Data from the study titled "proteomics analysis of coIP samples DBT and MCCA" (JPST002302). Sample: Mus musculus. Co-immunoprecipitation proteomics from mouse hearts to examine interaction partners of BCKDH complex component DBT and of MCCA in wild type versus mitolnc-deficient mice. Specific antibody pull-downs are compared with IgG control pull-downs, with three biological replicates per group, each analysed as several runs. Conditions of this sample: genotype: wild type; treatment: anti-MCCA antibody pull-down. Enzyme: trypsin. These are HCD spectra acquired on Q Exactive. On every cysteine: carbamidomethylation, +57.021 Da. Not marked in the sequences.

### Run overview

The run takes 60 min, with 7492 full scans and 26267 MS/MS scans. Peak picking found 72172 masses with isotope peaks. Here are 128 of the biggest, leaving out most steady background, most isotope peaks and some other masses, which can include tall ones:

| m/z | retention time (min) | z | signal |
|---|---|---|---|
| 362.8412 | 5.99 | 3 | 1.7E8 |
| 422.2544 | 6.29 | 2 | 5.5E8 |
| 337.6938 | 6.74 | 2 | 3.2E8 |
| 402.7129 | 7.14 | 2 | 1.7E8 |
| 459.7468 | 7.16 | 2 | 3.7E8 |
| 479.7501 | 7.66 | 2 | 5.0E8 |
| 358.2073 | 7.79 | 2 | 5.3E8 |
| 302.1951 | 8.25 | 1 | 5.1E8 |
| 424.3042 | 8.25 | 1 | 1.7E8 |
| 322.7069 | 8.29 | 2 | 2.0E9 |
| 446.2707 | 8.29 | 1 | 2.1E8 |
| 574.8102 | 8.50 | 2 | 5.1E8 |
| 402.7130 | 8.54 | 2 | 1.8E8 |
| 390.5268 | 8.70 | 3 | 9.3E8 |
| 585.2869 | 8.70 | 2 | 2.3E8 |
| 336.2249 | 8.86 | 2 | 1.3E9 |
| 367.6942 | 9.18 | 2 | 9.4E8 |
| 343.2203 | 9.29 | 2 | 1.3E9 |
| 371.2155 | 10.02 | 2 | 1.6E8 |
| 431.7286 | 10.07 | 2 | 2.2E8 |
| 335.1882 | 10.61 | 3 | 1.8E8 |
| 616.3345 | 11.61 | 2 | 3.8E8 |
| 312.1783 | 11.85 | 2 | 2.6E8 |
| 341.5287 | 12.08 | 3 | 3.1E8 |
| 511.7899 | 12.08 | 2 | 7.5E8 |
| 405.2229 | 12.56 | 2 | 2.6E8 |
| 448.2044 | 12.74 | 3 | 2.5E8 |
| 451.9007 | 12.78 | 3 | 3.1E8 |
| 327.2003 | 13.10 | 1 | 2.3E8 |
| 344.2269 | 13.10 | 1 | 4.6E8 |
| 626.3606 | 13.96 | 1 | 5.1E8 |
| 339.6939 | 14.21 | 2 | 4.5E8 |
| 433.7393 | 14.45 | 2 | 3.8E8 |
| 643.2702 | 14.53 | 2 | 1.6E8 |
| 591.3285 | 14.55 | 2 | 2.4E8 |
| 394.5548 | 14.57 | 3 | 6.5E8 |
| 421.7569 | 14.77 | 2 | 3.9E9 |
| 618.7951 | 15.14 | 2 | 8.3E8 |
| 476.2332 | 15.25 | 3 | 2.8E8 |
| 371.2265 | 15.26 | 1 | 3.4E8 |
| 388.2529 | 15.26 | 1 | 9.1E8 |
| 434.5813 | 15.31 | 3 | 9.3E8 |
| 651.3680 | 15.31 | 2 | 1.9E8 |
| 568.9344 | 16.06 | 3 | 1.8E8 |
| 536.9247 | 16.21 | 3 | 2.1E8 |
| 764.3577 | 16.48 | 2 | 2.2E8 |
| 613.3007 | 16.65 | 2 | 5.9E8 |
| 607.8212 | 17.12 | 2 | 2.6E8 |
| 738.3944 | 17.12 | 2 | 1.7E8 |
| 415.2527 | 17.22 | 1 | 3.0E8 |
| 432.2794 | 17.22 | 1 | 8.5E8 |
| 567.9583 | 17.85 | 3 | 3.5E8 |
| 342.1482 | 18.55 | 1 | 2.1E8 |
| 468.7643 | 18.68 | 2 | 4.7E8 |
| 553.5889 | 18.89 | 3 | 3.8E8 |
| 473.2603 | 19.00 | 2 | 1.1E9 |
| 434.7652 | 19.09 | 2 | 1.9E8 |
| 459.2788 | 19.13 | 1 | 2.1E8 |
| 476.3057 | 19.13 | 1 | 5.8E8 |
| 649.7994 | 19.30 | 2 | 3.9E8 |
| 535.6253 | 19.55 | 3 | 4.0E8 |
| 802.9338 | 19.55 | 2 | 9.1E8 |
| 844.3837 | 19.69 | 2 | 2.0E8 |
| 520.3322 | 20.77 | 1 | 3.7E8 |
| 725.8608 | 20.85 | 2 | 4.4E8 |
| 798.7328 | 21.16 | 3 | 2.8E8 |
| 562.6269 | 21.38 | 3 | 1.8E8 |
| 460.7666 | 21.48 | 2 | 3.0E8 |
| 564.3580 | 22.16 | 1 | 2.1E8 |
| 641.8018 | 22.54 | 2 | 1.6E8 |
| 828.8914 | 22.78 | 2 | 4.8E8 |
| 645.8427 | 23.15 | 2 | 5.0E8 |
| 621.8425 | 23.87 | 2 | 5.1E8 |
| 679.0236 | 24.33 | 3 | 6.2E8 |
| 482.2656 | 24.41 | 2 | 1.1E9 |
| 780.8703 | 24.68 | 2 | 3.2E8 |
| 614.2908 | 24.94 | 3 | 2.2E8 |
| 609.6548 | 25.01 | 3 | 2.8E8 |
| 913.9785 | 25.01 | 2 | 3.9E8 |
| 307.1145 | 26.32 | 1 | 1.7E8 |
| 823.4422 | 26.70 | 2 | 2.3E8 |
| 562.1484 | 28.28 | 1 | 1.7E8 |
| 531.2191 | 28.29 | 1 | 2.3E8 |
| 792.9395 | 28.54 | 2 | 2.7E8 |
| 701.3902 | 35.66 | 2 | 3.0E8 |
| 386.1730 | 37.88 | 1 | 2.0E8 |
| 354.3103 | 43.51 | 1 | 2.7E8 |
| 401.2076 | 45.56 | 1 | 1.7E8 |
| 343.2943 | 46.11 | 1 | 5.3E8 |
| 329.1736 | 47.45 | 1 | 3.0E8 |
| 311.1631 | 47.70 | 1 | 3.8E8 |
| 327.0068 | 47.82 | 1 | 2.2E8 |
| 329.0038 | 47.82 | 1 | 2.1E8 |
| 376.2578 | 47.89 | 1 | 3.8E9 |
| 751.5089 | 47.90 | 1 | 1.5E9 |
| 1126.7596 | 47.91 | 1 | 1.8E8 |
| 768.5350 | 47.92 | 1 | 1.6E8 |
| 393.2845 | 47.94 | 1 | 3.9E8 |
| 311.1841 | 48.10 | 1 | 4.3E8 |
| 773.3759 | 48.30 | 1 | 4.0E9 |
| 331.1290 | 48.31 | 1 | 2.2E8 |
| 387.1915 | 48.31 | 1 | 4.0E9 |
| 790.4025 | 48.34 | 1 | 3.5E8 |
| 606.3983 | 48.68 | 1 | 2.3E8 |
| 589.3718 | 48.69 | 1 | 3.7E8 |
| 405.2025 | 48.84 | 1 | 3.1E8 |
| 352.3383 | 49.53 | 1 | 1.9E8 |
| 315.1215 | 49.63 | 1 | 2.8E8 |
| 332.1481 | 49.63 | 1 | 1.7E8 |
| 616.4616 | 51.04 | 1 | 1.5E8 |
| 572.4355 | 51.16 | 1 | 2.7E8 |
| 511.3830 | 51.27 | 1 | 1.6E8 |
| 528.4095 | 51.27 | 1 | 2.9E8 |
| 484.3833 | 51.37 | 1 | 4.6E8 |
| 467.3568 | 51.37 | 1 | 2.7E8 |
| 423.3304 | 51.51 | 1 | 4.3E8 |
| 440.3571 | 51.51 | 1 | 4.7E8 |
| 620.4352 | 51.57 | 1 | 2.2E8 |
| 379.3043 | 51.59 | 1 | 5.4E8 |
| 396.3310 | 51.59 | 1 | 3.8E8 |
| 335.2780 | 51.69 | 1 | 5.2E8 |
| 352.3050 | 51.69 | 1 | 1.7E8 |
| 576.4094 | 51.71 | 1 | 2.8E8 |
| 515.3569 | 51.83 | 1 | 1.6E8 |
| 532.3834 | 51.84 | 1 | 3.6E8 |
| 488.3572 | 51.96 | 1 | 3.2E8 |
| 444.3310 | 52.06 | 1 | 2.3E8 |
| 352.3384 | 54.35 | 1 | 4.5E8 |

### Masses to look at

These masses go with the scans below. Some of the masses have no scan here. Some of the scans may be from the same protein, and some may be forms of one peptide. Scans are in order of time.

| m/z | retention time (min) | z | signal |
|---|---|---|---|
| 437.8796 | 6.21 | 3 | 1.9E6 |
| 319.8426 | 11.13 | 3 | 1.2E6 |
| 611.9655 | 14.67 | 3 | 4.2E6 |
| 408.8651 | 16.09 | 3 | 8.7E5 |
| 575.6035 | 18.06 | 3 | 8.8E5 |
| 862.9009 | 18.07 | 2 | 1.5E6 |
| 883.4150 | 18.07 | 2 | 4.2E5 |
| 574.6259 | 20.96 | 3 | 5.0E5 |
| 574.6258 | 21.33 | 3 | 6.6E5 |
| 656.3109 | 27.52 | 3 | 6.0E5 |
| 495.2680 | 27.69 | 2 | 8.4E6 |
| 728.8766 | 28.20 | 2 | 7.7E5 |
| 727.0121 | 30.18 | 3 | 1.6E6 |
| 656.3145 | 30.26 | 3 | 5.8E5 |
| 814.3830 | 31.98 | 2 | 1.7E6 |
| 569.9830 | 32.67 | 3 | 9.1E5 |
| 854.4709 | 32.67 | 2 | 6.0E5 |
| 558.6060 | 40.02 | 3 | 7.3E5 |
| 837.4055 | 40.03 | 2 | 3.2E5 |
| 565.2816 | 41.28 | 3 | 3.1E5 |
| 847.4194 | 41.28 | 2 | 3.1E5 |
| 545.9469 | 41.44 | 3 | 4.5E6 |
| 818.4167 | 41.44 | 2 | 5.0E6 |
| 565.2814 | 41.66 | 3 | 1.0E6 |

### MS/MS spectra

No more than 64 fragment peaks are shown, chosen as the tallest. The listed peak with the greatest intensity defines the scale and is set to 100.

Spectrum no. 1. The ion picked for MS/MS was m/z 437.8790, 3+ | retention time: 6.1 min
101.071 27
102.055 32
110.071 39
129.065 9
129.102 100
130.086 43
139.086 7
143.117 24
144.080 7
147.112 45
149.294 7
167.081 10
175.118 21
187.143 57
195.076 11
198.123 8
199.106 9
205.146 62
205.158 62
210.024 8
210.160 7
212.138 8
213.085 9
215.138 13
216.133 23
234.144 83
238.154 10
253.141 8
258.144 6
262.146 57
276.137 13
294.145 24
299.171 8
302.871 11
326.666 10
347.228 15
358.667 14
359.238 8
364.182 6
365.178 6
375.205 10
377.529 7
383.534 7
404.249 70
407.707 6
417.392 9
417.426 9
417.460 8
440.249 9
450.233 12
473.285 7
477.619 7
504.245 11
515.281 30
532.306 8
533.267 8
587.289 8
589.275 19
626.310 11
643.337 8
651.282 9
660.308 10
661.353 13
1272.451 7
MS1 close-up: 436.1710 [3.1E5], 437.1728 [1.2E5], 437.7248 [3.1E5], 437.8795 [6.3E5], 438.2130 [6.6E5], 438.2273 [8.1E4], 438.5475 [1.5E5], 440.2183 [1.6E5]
Peak identities:
y1 147.112
y2 234.144
y3 347.228
y4 404.249
y5 532.306
y6 661.353
b2 276.137
b3 375.205
b4 504.245
b5 651.282
y1-18 129.102
y1-17 130.086
y2-18 216.133
y5-17 515.281
y5-17^2 258.144
y6-18 643.337
b2-64 212.138
b4-64 440.249
int. QGL 299.171
imm(Q) 101.071
imm(E) 102.055
Top candidate: M(ox)KVEM(ox)EQGLSK
Probability correct: 0.99
Could also be: -

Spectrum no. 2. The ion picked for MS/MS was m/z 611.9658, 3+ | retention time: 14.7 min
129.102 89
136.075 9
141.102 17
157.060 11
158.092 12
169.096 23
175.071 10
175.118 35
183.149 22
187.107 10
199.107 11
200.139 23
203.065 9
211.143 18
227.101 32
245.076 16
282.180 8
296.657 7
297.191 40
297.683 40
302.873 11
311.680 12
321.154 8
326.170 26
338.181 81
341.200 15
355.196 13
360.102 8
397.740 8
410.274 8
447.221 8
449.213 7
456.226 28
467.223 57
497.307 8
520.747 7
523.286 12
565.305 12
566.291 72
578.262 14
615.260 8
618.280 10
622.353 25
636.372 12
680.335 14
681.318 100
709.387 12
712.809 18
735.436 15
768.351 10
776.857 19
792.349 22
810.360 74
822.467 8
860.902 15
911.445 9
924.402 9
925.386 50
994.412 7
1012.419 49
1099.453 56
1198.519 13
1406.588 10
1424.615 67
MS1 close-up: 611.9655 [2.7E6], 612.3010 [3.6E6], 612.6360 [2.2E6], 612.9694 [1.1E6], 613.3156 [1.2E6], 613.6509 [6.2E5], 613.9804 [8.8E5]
Peak identities:
y1 175.118
y2 338.181
y3 467.223
y4 566.291
y5 681.318
y6 810.360
y7 925.386
y8 1012.419
y9 1099.453
y10 1198.519
y12 1424.615
y12^2 712.809
y13^2 776.857
y15^2 860.902
b2 211.143
b3 282.180
b4 410.274
b6 636.372
b7 735.436
b8 822.467
y1-17 158.092
y2-17 321.154
y3-18 449.213
y6-18 792.349
y8-18 994.412
y13-17^2 768.351
a2 183.149
int. PA-28 141.102
int. SS-18 157.060
int. PA 169.096
int. SS 175.071
int. VS 187.107
int. PE-28 199.107
int. AK 200.139
int. SD 203.065
int. PE 227.101
int. DE 245.076
int. PAK 297.191
int. PEV 326.170
int. KPE 355.196
int. DED 360.102
int. PAKPE 523.286
int. PEVSSD 615.260
int. PAKPEV 622.353
imm(Y) 136.075
Top candidate: LPAKPEVSSDEDVQ(deam)YR
Probability correct: 0.99
Could also be: -

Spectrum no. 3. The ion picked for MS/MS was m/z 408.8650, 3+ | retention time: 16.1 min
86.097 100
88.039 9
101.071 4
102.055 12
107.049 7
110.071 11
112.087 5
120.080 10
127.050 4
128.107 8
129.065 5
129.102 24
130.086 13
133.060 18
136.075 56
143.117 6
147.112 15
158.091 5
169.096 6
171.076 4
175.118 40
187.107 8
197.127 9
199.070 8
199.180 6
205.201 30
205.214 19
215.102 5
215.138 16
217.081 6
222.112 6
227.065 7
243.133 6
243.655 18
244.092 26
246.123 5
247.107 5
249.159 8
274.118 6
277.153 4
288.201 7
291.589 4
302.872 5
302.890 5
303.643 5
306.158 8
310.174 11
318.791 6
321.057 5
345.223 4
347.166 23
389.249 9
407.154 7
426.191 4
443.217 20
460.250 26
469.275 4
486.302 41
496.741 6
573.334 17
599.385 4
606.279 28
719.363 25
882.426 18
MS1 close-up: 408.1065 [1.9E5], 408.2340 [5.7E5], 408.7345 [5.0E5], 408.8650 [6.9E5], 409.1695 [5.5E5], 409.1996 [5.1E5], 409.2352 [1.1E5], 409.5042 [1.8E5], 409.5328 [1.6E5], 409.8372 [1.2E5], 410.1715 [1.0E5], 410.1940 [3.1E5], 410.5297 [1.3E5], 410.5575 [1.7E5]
Peak identities:
y1 175.118
y2 306.158
y3 443.217
y3^2 222.112
y4 606.279
y4^2 303.643
y5 719.363
y6 882.426
b2 215.102
y1-17 158.091
y3-17 426.191
a2 187.107
int. DQY 407.154
imm(L/I) 86.097
imm(D) 88.039
imm(Q) 101.071
imm(H) 110.071
imm(R-17) 112.087
imm(Y) 136.075
Top candidate: VDQYLYHMR
Probability correct: 0.99
Could also be: -

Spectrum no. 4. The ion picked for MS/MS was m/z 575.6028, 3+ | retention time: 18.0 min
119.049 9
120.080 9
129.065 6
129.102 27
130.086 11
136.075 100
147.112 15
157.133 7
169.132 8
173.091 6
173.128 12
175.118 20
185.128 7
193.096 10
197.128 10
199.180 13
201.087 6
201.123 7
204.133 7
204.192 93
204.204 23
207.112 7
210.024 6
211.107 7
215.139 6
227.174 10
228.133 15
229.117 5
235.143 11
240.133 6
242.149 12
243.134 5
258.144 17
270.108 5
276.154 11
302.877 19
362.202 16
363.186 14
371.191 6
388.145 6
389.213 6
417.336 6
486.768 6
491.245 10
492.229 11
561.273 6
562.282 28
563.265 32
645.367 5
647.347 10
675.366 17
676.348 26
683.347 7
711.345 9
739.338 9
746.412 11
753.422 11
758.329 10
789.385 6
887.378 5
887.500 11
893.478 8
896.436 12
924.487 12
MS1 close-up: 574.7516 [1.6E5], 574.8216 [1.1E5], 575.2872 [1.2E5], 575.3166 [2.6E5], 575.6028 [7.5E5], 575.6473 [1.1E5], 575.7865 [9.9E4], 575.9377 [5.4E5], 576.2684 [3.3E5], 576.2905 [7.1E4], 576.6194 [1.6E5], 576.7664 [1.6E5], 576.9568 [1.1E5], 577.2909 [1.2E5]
Peak identities:
y1 147.112
y2 276.154
y3 363.186
y4 492.229
y5 563.265
y6 676.348
y8 896.436
b2 129.065
b3 242.149
b4 371.191
b8 758.329
y1-18 129.102
y1-17 130.086
y2-18 258.144
y3-18^2 173.091
int. QGSD 388.145
imm(Y) 136.075
Top candidate: AGLEQGSDAGYLAESQ(deam)K
Probability correct: 0.98
Could also be: -

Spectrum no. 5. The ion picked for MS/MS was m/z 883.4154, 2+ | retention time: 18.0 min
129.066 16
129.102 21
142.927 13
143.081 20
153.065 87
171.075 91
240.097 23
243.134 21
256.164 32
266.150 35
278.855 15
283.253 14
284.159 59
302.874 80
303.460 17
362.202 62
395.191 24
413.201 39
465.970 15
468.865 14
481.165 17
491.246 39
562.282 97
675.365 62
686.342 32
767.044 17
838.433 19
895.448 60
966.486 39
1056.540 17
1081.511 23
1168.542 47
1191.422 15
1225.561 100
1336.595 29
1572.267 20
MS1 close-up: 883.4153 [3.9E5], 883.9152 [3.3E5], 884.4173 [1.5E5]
Peak identities:
y3 362.202
y4 491.246
y5 562.282
y6 675.365
y7 838.433
y8 895.448
y9 966.486
y10 1081.511
y11 1168.542
y12 1225.561
b2 171.075
b3 284.159
b4 413.201
y1-18 129.102
y13-17 1336.595
b2-18 153.065
b3-18 266.150
b4-18 395.191
a2 143.081
a3 256.164
int. AG 129.066
int. LE 243.134
Top candidate: (ac)-AGLEQGSDAGYLAESQK
Probability correct: 0.75
Could also be: -

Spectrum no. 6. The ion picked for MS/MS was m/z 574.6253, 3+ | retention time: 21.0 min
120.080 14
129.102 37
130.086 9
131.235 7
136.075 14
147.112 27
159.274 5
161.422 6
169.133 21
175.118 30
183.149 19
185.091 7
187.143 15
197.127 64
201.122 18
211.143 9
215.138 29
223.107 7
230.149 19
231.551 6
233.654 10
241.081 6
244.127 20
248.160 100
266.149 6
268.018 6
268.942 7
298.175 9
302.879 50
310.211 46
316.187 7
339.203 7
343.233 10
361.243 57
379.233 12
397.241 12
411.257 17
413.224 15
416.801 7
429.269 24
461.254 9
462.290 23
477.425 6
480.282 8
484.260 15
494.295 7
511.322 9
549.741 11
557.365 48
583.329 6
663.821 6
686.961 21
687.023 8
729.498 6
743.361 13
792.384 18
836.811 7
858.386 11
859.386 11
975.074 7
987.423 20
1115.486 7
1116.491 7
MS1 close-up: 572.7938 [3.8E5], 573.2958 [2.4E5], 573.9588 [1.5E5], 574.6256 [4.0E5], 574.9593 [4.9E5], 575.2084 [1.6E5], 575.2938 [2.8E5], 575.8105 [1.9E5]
Peak identities:
y1 175.118
y3 413.224
y4 484.260
y5 583.329
y6 743.361
y7 858.386
y8 987.423
y9 1115.486
b2 197.127
b3 310.211
b4 397.241
b5 494.295
b4-18 379.233
a2 169.133
int. LSP 298.175
int. PLQ 339.203
int. LSPL 411.257
y7+i 859.386
y9+i 1116.491
Top candidate: (+26)-LGLSPLQEDCVATHR
Probability correct: 0.90
Could also be: -

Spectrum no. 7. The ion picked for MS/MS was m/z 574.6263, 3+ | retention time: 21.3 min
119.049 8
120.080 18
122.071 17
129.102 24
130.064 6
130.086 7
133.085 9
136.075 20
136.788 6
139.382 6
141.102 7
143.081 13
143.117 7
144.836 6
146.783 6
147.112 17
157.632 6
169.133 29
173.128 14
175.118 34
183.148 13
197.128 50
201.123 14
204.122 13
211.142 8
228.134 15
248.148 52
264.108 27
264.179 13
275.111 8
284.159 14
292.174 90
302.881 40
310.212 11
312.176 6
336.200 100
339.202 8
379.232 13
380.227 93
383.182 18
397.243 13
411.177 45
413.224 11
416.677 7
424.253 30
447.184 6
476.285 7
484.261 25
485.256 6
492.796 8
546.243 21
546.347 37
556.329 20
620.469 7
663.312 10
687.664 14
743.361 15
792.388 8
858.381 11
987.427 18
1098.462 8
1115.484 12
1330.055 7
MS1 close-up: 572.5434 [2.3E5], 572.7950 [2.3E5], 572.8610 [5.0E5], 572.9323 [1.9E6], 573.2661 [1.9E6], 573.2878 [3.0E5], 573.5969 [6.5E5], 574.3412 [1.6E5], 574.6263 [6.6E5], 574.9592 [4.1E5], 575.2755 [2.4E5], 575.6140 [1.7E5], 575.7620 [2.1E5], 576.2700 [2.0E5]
Same precursor as scan 6 and at about the same time. Shared peaks include that scan's b4, y1, y3, y4, y6, y7, y8 and y9.
Peak identities:
y1 175.118
y2 312.176
y3 413.224
y4 484.261
y6 743.361
y7 858.381
y8 987.427
y9 1115.484
y11^2 663.312
b2 197.128
b3 310.212
b4 397.243
y9-17 1098.462
b4-18 379.232
b5-18 476.285
a2 169.133
int. PLQ 339.202
Top candidate: (+26)-LGLSPLQEDCVATHR
Probability correct: 0.85
Could also be: -

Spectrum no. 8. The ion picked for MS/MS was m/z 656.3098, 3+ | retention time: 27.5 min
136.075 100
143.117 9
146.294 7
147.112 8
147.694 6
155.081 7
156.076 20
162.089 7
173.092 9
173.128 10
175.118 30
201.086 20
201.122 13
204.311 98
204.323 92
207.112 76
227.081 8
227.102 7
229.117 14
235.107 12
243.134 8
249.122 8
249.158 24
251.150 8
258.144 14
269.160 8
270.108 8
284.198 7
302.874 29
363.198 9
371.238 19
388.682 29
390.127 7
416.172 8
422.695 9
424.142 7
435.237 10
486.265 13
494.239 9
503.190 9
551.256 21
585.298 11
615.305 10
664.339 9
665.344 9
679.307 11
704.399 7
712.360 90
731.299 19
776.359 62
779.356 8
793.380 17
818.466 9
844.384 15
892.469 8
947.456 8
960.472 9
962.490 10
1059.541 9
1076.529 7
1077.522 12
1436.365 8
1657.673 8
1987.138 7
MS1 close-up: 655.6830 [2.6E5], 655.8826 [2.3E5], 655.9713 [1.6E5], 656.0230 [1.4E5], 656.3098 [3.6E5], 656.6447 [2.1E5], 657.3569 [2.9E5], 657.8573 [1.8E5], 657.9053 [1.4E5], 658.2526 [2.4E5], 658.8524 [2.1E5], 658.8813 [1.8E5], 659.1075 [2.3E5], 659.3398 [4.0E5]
Peak identities:
y1 175.118
y3 435.237
y5 679.307
y6 776.359
y6^2 388.682
y8 960.472
b2 229.117
b6 731.299
b7 844.384
y3-64 371.238
y4-64 486.265
y5-64 615.305
y6-64 712.360
y9-64 1059.541
a2 201.122
int. MENQ 503.190
imm(Y) 136.075
Top candidate: VEMENQIYAIPEDIM(ox)R
Probability correct: 0.99
Could also be: -

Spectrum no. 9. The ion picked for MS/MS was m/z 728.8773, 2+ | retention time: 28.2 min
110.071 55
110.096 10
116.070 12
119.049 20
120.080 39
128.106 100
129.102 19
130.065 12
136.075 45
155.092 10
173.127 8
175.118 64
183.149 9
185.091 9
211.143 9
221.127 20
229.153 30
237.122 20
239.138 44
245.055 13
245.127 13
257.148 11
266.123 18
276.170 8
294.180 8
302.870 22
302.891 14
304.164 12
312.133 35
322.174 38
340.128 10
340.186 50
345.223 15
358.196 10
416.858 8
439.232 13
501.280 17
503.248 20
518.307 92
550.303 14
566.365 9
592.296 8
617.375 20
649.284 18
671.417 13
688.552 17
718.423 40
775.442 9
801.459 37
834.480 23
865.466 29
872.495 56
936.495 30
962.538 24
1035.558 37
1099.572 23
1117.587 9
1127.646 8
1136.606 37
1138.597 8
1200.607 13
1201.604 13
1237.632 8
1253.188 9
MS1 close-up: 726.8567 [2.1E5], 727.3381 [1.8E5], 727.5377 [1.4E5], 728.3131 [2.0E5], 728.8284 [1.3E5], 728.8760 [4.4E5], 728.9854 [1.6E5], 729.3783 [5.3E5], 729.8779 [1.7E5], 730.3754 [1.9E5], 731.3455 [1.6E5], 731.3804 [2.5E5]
Peak identities:
y1 175.118
y4 518.307
y5 617.375
y6 718.423
y8 936.495
y10 1200.607
b2 257.148
b3 358.196
b5 592.296
y4-17 501.280
y7-64 801.459
y8-64 872.495
y9-64 1035.558
y10-64 1136.606
b2-18 239.138
b3-18 340.186
b4-18 503.248
a1 128.106
a2 229.153
int. PF 245.127
imm(F) 120.080
imm(Y) 136.075
y10+i 1201.604
Top candidate: (ac)-LTTYAM(ox)TVPFVR
Probability correct: 0.90
Could also be: -

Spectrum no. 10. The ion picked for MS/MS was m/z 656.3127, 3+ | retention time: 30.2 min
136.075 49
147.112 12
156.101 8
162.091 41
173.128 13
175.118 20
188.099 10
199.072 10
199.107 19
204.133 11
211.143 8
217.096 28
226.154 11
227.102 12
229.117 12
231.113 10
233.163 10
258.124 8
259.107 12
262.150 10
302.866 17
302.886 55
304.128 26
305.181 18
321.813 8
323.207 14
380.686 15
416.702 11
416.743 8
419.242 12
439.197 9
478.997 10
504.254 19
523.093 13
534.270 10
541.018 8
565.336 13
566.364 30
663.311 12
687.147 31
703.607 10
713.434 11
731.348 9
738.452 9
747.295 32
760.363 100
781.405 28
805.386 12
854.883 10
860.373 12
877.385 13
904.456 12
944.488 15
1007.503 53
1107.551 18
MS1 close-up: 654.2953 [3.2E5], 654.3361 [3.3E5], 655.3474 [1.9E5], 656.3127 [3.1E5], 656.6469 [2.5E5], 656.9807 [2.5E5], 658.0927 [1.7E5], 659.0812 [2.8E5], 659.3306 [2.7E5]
Peak identities:
y1 175.118
y3 419.242
y4 534.270
y5 663.311
y6 760.363
y6^2 380.686
y8 944.488
y9 1107.551
b2 229.117
b6 747.295
b7 860.373
imm(Y) 136.075
Top candidate: VEM(ox)ENQIYAIPEDIMR
Probability correct: 0.99
Could also be: -

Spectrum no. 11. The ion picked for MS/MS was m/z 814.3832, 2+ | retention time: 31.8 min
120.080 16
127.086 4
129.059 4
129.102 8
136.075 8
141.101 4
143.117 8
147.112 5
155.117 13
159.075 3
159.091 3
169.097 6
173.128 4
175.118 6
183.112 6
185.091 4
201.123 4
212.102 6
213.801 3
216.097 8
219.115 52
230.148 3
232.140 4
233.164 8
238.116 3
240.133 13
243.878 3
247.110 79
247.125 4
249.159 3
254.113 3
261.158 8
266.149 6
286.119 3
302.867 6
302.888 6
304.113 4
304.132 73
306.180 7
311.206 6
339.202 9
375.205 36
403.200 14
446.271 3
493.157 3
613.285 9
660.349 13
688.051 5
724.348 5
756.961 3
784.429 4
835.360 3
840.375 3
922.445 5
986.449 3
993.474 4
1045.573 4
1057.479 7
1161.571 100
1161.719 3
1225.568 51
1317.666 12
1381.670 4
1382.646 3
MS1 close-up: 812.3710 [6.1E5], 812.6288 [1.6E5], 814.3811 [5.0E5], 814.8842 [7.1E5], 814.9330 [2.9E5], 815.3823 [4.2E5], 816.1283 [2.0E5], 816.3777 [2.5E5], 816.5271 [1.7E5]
Peak identities:
y1 175.118
y2 232.140
y4 446.271
y6 724.348
y8 986.449
y9 1057.479
y11 1225.568
y11^2 613.285
b2 247.110
b3 304.132
b4 403.200
y6-64 660.349
y8-64 922.445
y9-64 993.474
y11-64 1161.571
y13-64 1317.666
b2-64 183.112
b3-64 240.133
b3-18 286.119
b4-64 339.202
a2 219.115
a4 375.205
int. PA-28 141.101
int. TG 159.075
int. PA 169.097
imm(F) 120.080
Top candidate: M(ox)VGVPAAFDMM(ox)LTGR
Probability correct: 0.55
Could also be: M(ox)VGVPAAFDM(ox)MLTGR (0.45)

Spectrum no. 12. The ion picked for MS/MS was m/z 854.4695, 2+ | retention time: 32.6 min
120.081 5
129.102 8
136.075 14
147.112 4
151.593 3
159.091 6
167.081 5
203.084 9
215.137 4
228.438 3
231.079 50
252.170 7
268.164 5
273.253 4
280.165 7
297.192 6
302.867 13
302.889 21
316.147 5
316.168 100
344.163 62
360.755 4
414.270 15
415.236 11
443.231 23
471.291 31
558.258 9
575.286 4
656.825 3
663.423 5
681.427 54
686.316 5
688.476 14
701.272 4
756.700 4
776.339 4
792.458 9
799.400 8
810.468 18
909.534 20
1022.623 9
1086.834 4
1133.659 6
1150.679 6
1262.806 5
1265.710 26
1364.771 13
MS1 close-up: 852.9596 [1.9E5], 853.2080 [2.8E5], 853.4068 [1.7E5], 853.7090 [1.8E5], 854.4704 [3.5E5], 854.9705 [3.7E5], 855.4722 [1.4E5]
Peak identities:
y1 147.112
y4 414.270
y5 471.291
y7 681.427
y8 810.468
y9 909.534
y10 1022.623
y11 1150.679
y12 1265.710
y13 1364.771
b2 231.079
b3 344.163
b4 443.231
b5 558.258
b6 686.316
b7 799.400
y1-18 129.102
y8-18 792.458
y11-17 1133.659
b2-64 167.081
b3-64 280.165
a2 203.084
a3 316.168
a4 415.236
int. PLG 268.164
Top candidate: (+26)-M(ox)GLVDQLVEPLGPGIK
Probability correct: 0.90
Could also be: -

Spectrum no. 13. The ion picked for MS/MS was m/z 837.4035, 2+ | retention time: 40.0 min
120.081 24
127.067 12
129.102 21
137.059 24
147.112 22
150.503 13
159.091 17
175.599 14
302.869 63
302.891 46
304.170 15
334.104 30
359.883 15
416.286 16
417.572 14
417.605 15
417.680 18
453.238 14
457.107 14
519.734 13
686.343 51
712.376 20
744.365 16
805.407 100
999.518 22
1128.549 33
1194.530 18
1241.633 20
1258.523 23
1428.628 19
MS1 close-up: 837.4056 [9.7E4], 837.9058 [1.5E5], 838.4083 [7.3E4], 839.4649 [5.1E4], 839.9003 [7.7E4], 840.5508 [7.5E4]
Peak identities:
y1 147.112
y4 416.286
y9 999.518
y10 1128.549
y11 1241.633
y13^2 744.365
b3 334.104
b11 1258.523
b13 1428.628
y1-18 129.102
y13-64^2 712.376
b11-64 1194.530
precursor-64^2 805.407
imm(F) 120.081
Top candidate: ADM(ox)VIEAVFEDLGVK plus a sodium ion in place of a proton (+21.982 Da), site not determined
Probability correct: 0.90
Could also be: -

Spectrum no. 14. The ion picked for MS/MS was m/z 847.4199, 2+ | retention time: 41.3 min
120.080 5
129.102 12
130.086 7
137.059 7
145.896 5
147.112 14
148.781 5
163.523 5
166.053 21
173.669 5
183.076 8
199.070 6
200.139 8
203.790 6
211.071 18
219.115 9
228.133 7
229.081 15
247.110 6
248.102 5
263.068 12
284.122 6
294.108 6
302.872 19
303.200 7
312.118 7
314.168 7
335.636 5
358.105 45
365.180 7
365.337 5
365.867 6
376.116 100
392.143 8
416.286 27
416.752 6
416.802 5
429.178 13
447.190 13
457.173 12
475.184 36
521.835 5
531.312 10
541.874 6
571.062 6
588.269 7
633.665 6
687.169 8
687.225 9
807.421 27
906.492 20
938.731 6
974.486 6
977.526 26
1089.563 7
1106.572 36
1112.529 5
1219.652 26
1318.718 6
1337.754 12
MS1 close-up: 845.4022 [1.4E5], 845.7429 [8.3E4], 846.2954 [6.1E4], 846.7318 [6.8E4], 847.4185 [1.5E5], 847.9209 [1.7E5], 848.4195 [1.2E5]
Peak identities:
y1 147.112
y3 303.200
y4 416.286
y5 531.312
y7 807.421
y8 906.492
y9 977.526
y10 1106.572
y11 1219.652
y12 1318.718
b2 229.081
b3 376.116
b4 475.184
b5 588.269
y1-18 129.102
y1-17 130.086
b2-18 211.071
b3-64 312.118
b3-18 358.105
b4-18 457.173
a4 447.190
int. M(ox)V-28 219.115
int. M(ox)V 247.110
int. DM(ox) 263.068
int. IEA 314.168
int. FED 392.143
imm(F) 120.080
Top candidate: (ac)-ADM(ox)VIEAVFEDLGVK
Probability correct: 0.85
Could also be: -

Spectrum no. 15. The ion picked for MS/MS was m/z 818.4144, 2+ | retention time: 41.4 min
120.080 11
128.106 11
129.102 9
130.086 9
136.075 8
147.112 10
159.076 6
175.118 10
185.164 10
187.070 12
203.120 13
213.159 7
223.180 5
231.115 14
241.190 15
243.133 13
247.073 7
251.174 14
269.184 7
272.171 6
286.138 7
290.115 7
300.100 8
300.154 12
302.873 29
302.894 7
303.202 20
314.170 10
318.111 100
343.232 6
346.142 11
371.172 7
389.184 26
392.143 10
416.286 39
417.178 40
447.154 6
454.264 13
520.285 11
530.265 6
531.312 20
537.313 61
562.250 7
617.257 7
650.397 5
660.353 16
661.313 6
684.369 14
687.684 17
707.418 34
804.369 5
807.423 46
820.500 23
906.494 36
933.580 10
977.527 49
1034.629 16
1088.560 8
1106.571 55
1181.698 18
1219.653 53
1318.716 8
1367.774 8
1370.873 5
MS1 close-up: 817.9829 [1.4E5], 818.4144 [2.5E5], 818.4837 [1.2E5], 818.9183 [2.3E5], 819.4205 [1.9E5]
Against scan 14, the neutral mass is about 58.01 Da lighter. Recurring here: that scan's y4, y5, y7, y8, y9, y10, y11 and y12. Moved by the same mass: scan 14's b3 to 318.111, b4 to 417.178, b5 to 530.265.
Peak identities:
y1 147.112
y3 303.202
y4 416.286
y5 531.312
y6 660.353
y7 807.423
y8 906.494
y9 977.527
y10 1106.571
y11 1219.653
y12 1318.716
b2 187.070
b3 318.111
b4 417.178
b5 530.265
y1-18 129.102
y1-17 130.086
y10-18 1088.560
b3-18 300.100
a2 159.076
a3 290.115
a4 389.184
int. VI-28 185.164
int. MV-28 203.120
int. VI 213.159
int. MV 231.115
int. IE 243.133
int. DM 247.073
int. DLG 286.138
int. EAV 300.154
int. IEA 314.170
int. DMV 346.142
int. FED 392.143
imm(F) 120.080
Top candidate: ADMVIEAVFEDLGVK
Probability correct: 0.99
Could also be: -

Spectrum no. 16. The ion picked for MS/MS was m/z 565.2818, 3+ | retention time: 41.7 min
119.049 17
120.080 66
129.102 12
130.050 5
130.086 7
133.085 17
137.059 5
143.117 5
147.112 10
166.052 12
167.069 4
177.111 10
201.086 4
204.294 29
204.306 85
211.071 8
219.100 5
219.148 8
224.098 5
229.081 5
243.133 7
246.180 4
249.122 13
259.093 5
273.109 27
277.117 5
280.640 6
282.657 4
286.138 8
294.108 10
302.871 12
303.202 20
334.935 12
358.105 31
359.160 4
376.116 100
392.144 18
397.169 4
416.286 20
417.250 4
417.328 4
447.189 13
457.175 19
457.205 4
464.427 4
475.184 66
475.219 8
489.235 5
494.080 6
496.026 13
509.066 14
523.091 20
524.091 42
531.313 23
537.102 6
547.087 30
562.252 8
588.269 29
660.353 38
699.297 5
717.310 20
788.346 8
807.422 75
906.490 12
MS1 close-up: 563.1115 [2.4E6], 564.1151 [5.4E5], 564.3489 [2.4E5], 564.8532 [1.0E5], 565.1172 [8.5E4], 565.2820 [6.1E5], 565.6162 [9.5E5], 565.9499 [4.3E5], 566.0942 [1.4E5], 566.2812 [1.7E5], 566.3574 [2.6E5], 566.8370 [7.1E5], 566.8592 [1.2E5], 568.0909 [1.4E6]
The same neutral mass as scan 14, at another charge and at about the same time. The peaks in common include scan 14's b4, b5, y1, y3, y4, y5, y7 and y8.
Peak identities:
y1 147.112
y2 246.180
y3 303.202
y4 416.286
y5 531.313
y6 660.353
y7 807.422
y8 906.490
b2 229.081
b3 376.116
b4 475.184
b5 588.269
b6 717.310
b7 788.346
y1-18 129.102
y1-17 130.086
b2-18 211.071
b3-18 358.105
b4-18 457.175
b6-18 699.297
a2 201.086
a4 447.189
int. IE 243.133
int. FE-28 249.122
int. FE 277.117
int. DLG 286.138
int. FED 392.144
int. DM(ox)VI 475.219
int. M(ox)VIE 489.235
imm(F) 120.080
Top candidate: (ac)-ADM(ox)VIEAVFEDLGVK
Probability correct: 0.80
Could also be: -

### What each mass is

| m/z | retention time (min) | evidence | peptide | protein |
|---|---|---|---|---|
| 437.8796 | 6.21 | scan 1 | M(ox)KVEM(ox)EQGLSK | Hk2 |
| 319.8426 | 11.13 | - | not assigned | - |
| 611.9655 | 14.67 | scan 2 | LPAKPEVSSDEDVQ(deam)YR | Hadha |
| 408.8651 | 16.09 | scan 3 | VDQYLYHMR | Hk2 |
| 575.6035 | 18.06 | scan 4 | AGLEQGSDAGYLAESQ(deam)K | Hadha |
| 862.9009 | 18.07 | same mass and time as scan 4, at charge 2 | AGLEQGSDAGYLAESQ(deam)K | Hadha |
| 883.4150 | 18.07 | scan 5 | (ac)-AGLEQGSDAGYLAESQK (uncertain) | Hadha, if the peptide is right |
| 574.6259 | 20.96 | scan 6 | (+26)-LGLSPLQEDCVATHR | Hk2 |
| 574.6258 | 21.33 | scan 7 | (+26)-LGLSPLQEDCVATHR | Hk2 |
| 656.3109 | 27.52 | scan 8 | VEMENQIYAIPEDIM(ox)R | Hk2 |
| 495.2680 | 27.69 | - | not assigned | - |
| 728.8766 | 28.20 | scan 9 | (ac)-LTTYAM(ox)TVPFVR | Hadha |
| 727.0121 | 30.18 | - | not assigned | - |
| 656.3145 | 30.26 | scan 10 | VEM(ox)ENQIYAIPEDIMR | Hk2 |
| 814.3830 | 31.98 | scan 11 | M(ox)VGVPAAFDMM(ox)LTGR (site uncertain) | Hadha |
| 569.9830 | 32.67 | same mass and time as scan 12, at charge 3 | (+26)-M(ox)GLVDQLVEPLGPGIK | Hadha |
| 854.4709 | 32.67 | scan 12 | (+26)-M(ox)GLVDQLVEPLGPGIK | Hadha |
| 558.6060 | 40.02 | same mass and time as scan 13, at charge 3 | ADM(ox)VIEAVFEDLGVK and a sodium ion in place of a proton (+21.982 Da), position not fixed by the fragments | Hadha |
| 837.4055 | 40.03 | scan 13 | ADM(ox)VIEAVFEDLGVK plus a sodium ion in place of a proton (+21.982 Da), site not determined | Hadha |
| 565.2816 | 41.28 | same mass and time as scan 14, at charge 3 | (ac)-ADM(ox)VIEAVFEDLGVK | Hadha |
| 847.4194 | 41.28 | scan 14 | (ac)-ADM(ox)VIEAVFEDLGVK | Hadha |
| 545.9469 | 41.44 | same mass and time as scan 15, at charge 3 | ADMVIEAVFEDLGVK | Hadha |
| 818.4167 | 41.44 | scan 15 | ADMVIEAVFEDLGVK | Hadha |
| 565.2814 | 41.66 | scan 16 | (ac)-ADM(ox)VIEAVFEDLGVK (uncertain) | Hadha, if the peptide is right |

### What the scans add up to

- Scans 1, 3, 6, 7, 8 and 10: 4 peptides of Hexokinase-2 (Hk2, O08528). These scans cover residues 22-30, 105-120, 359-373 and 491-501 of its 917 residues.
- Scans 2, 4, 9, 11, 12, 13, 14 and 15: 6 peptides of Trifunctional enzyme subunit alpha, mitochondrial (Hadha, Q8BMS1). These scans cover residues 191-205, 215-230, 268-279, 310-326, 441-455 and 661-676 of its 763 residues. Scans 5 and 16 may belong here too.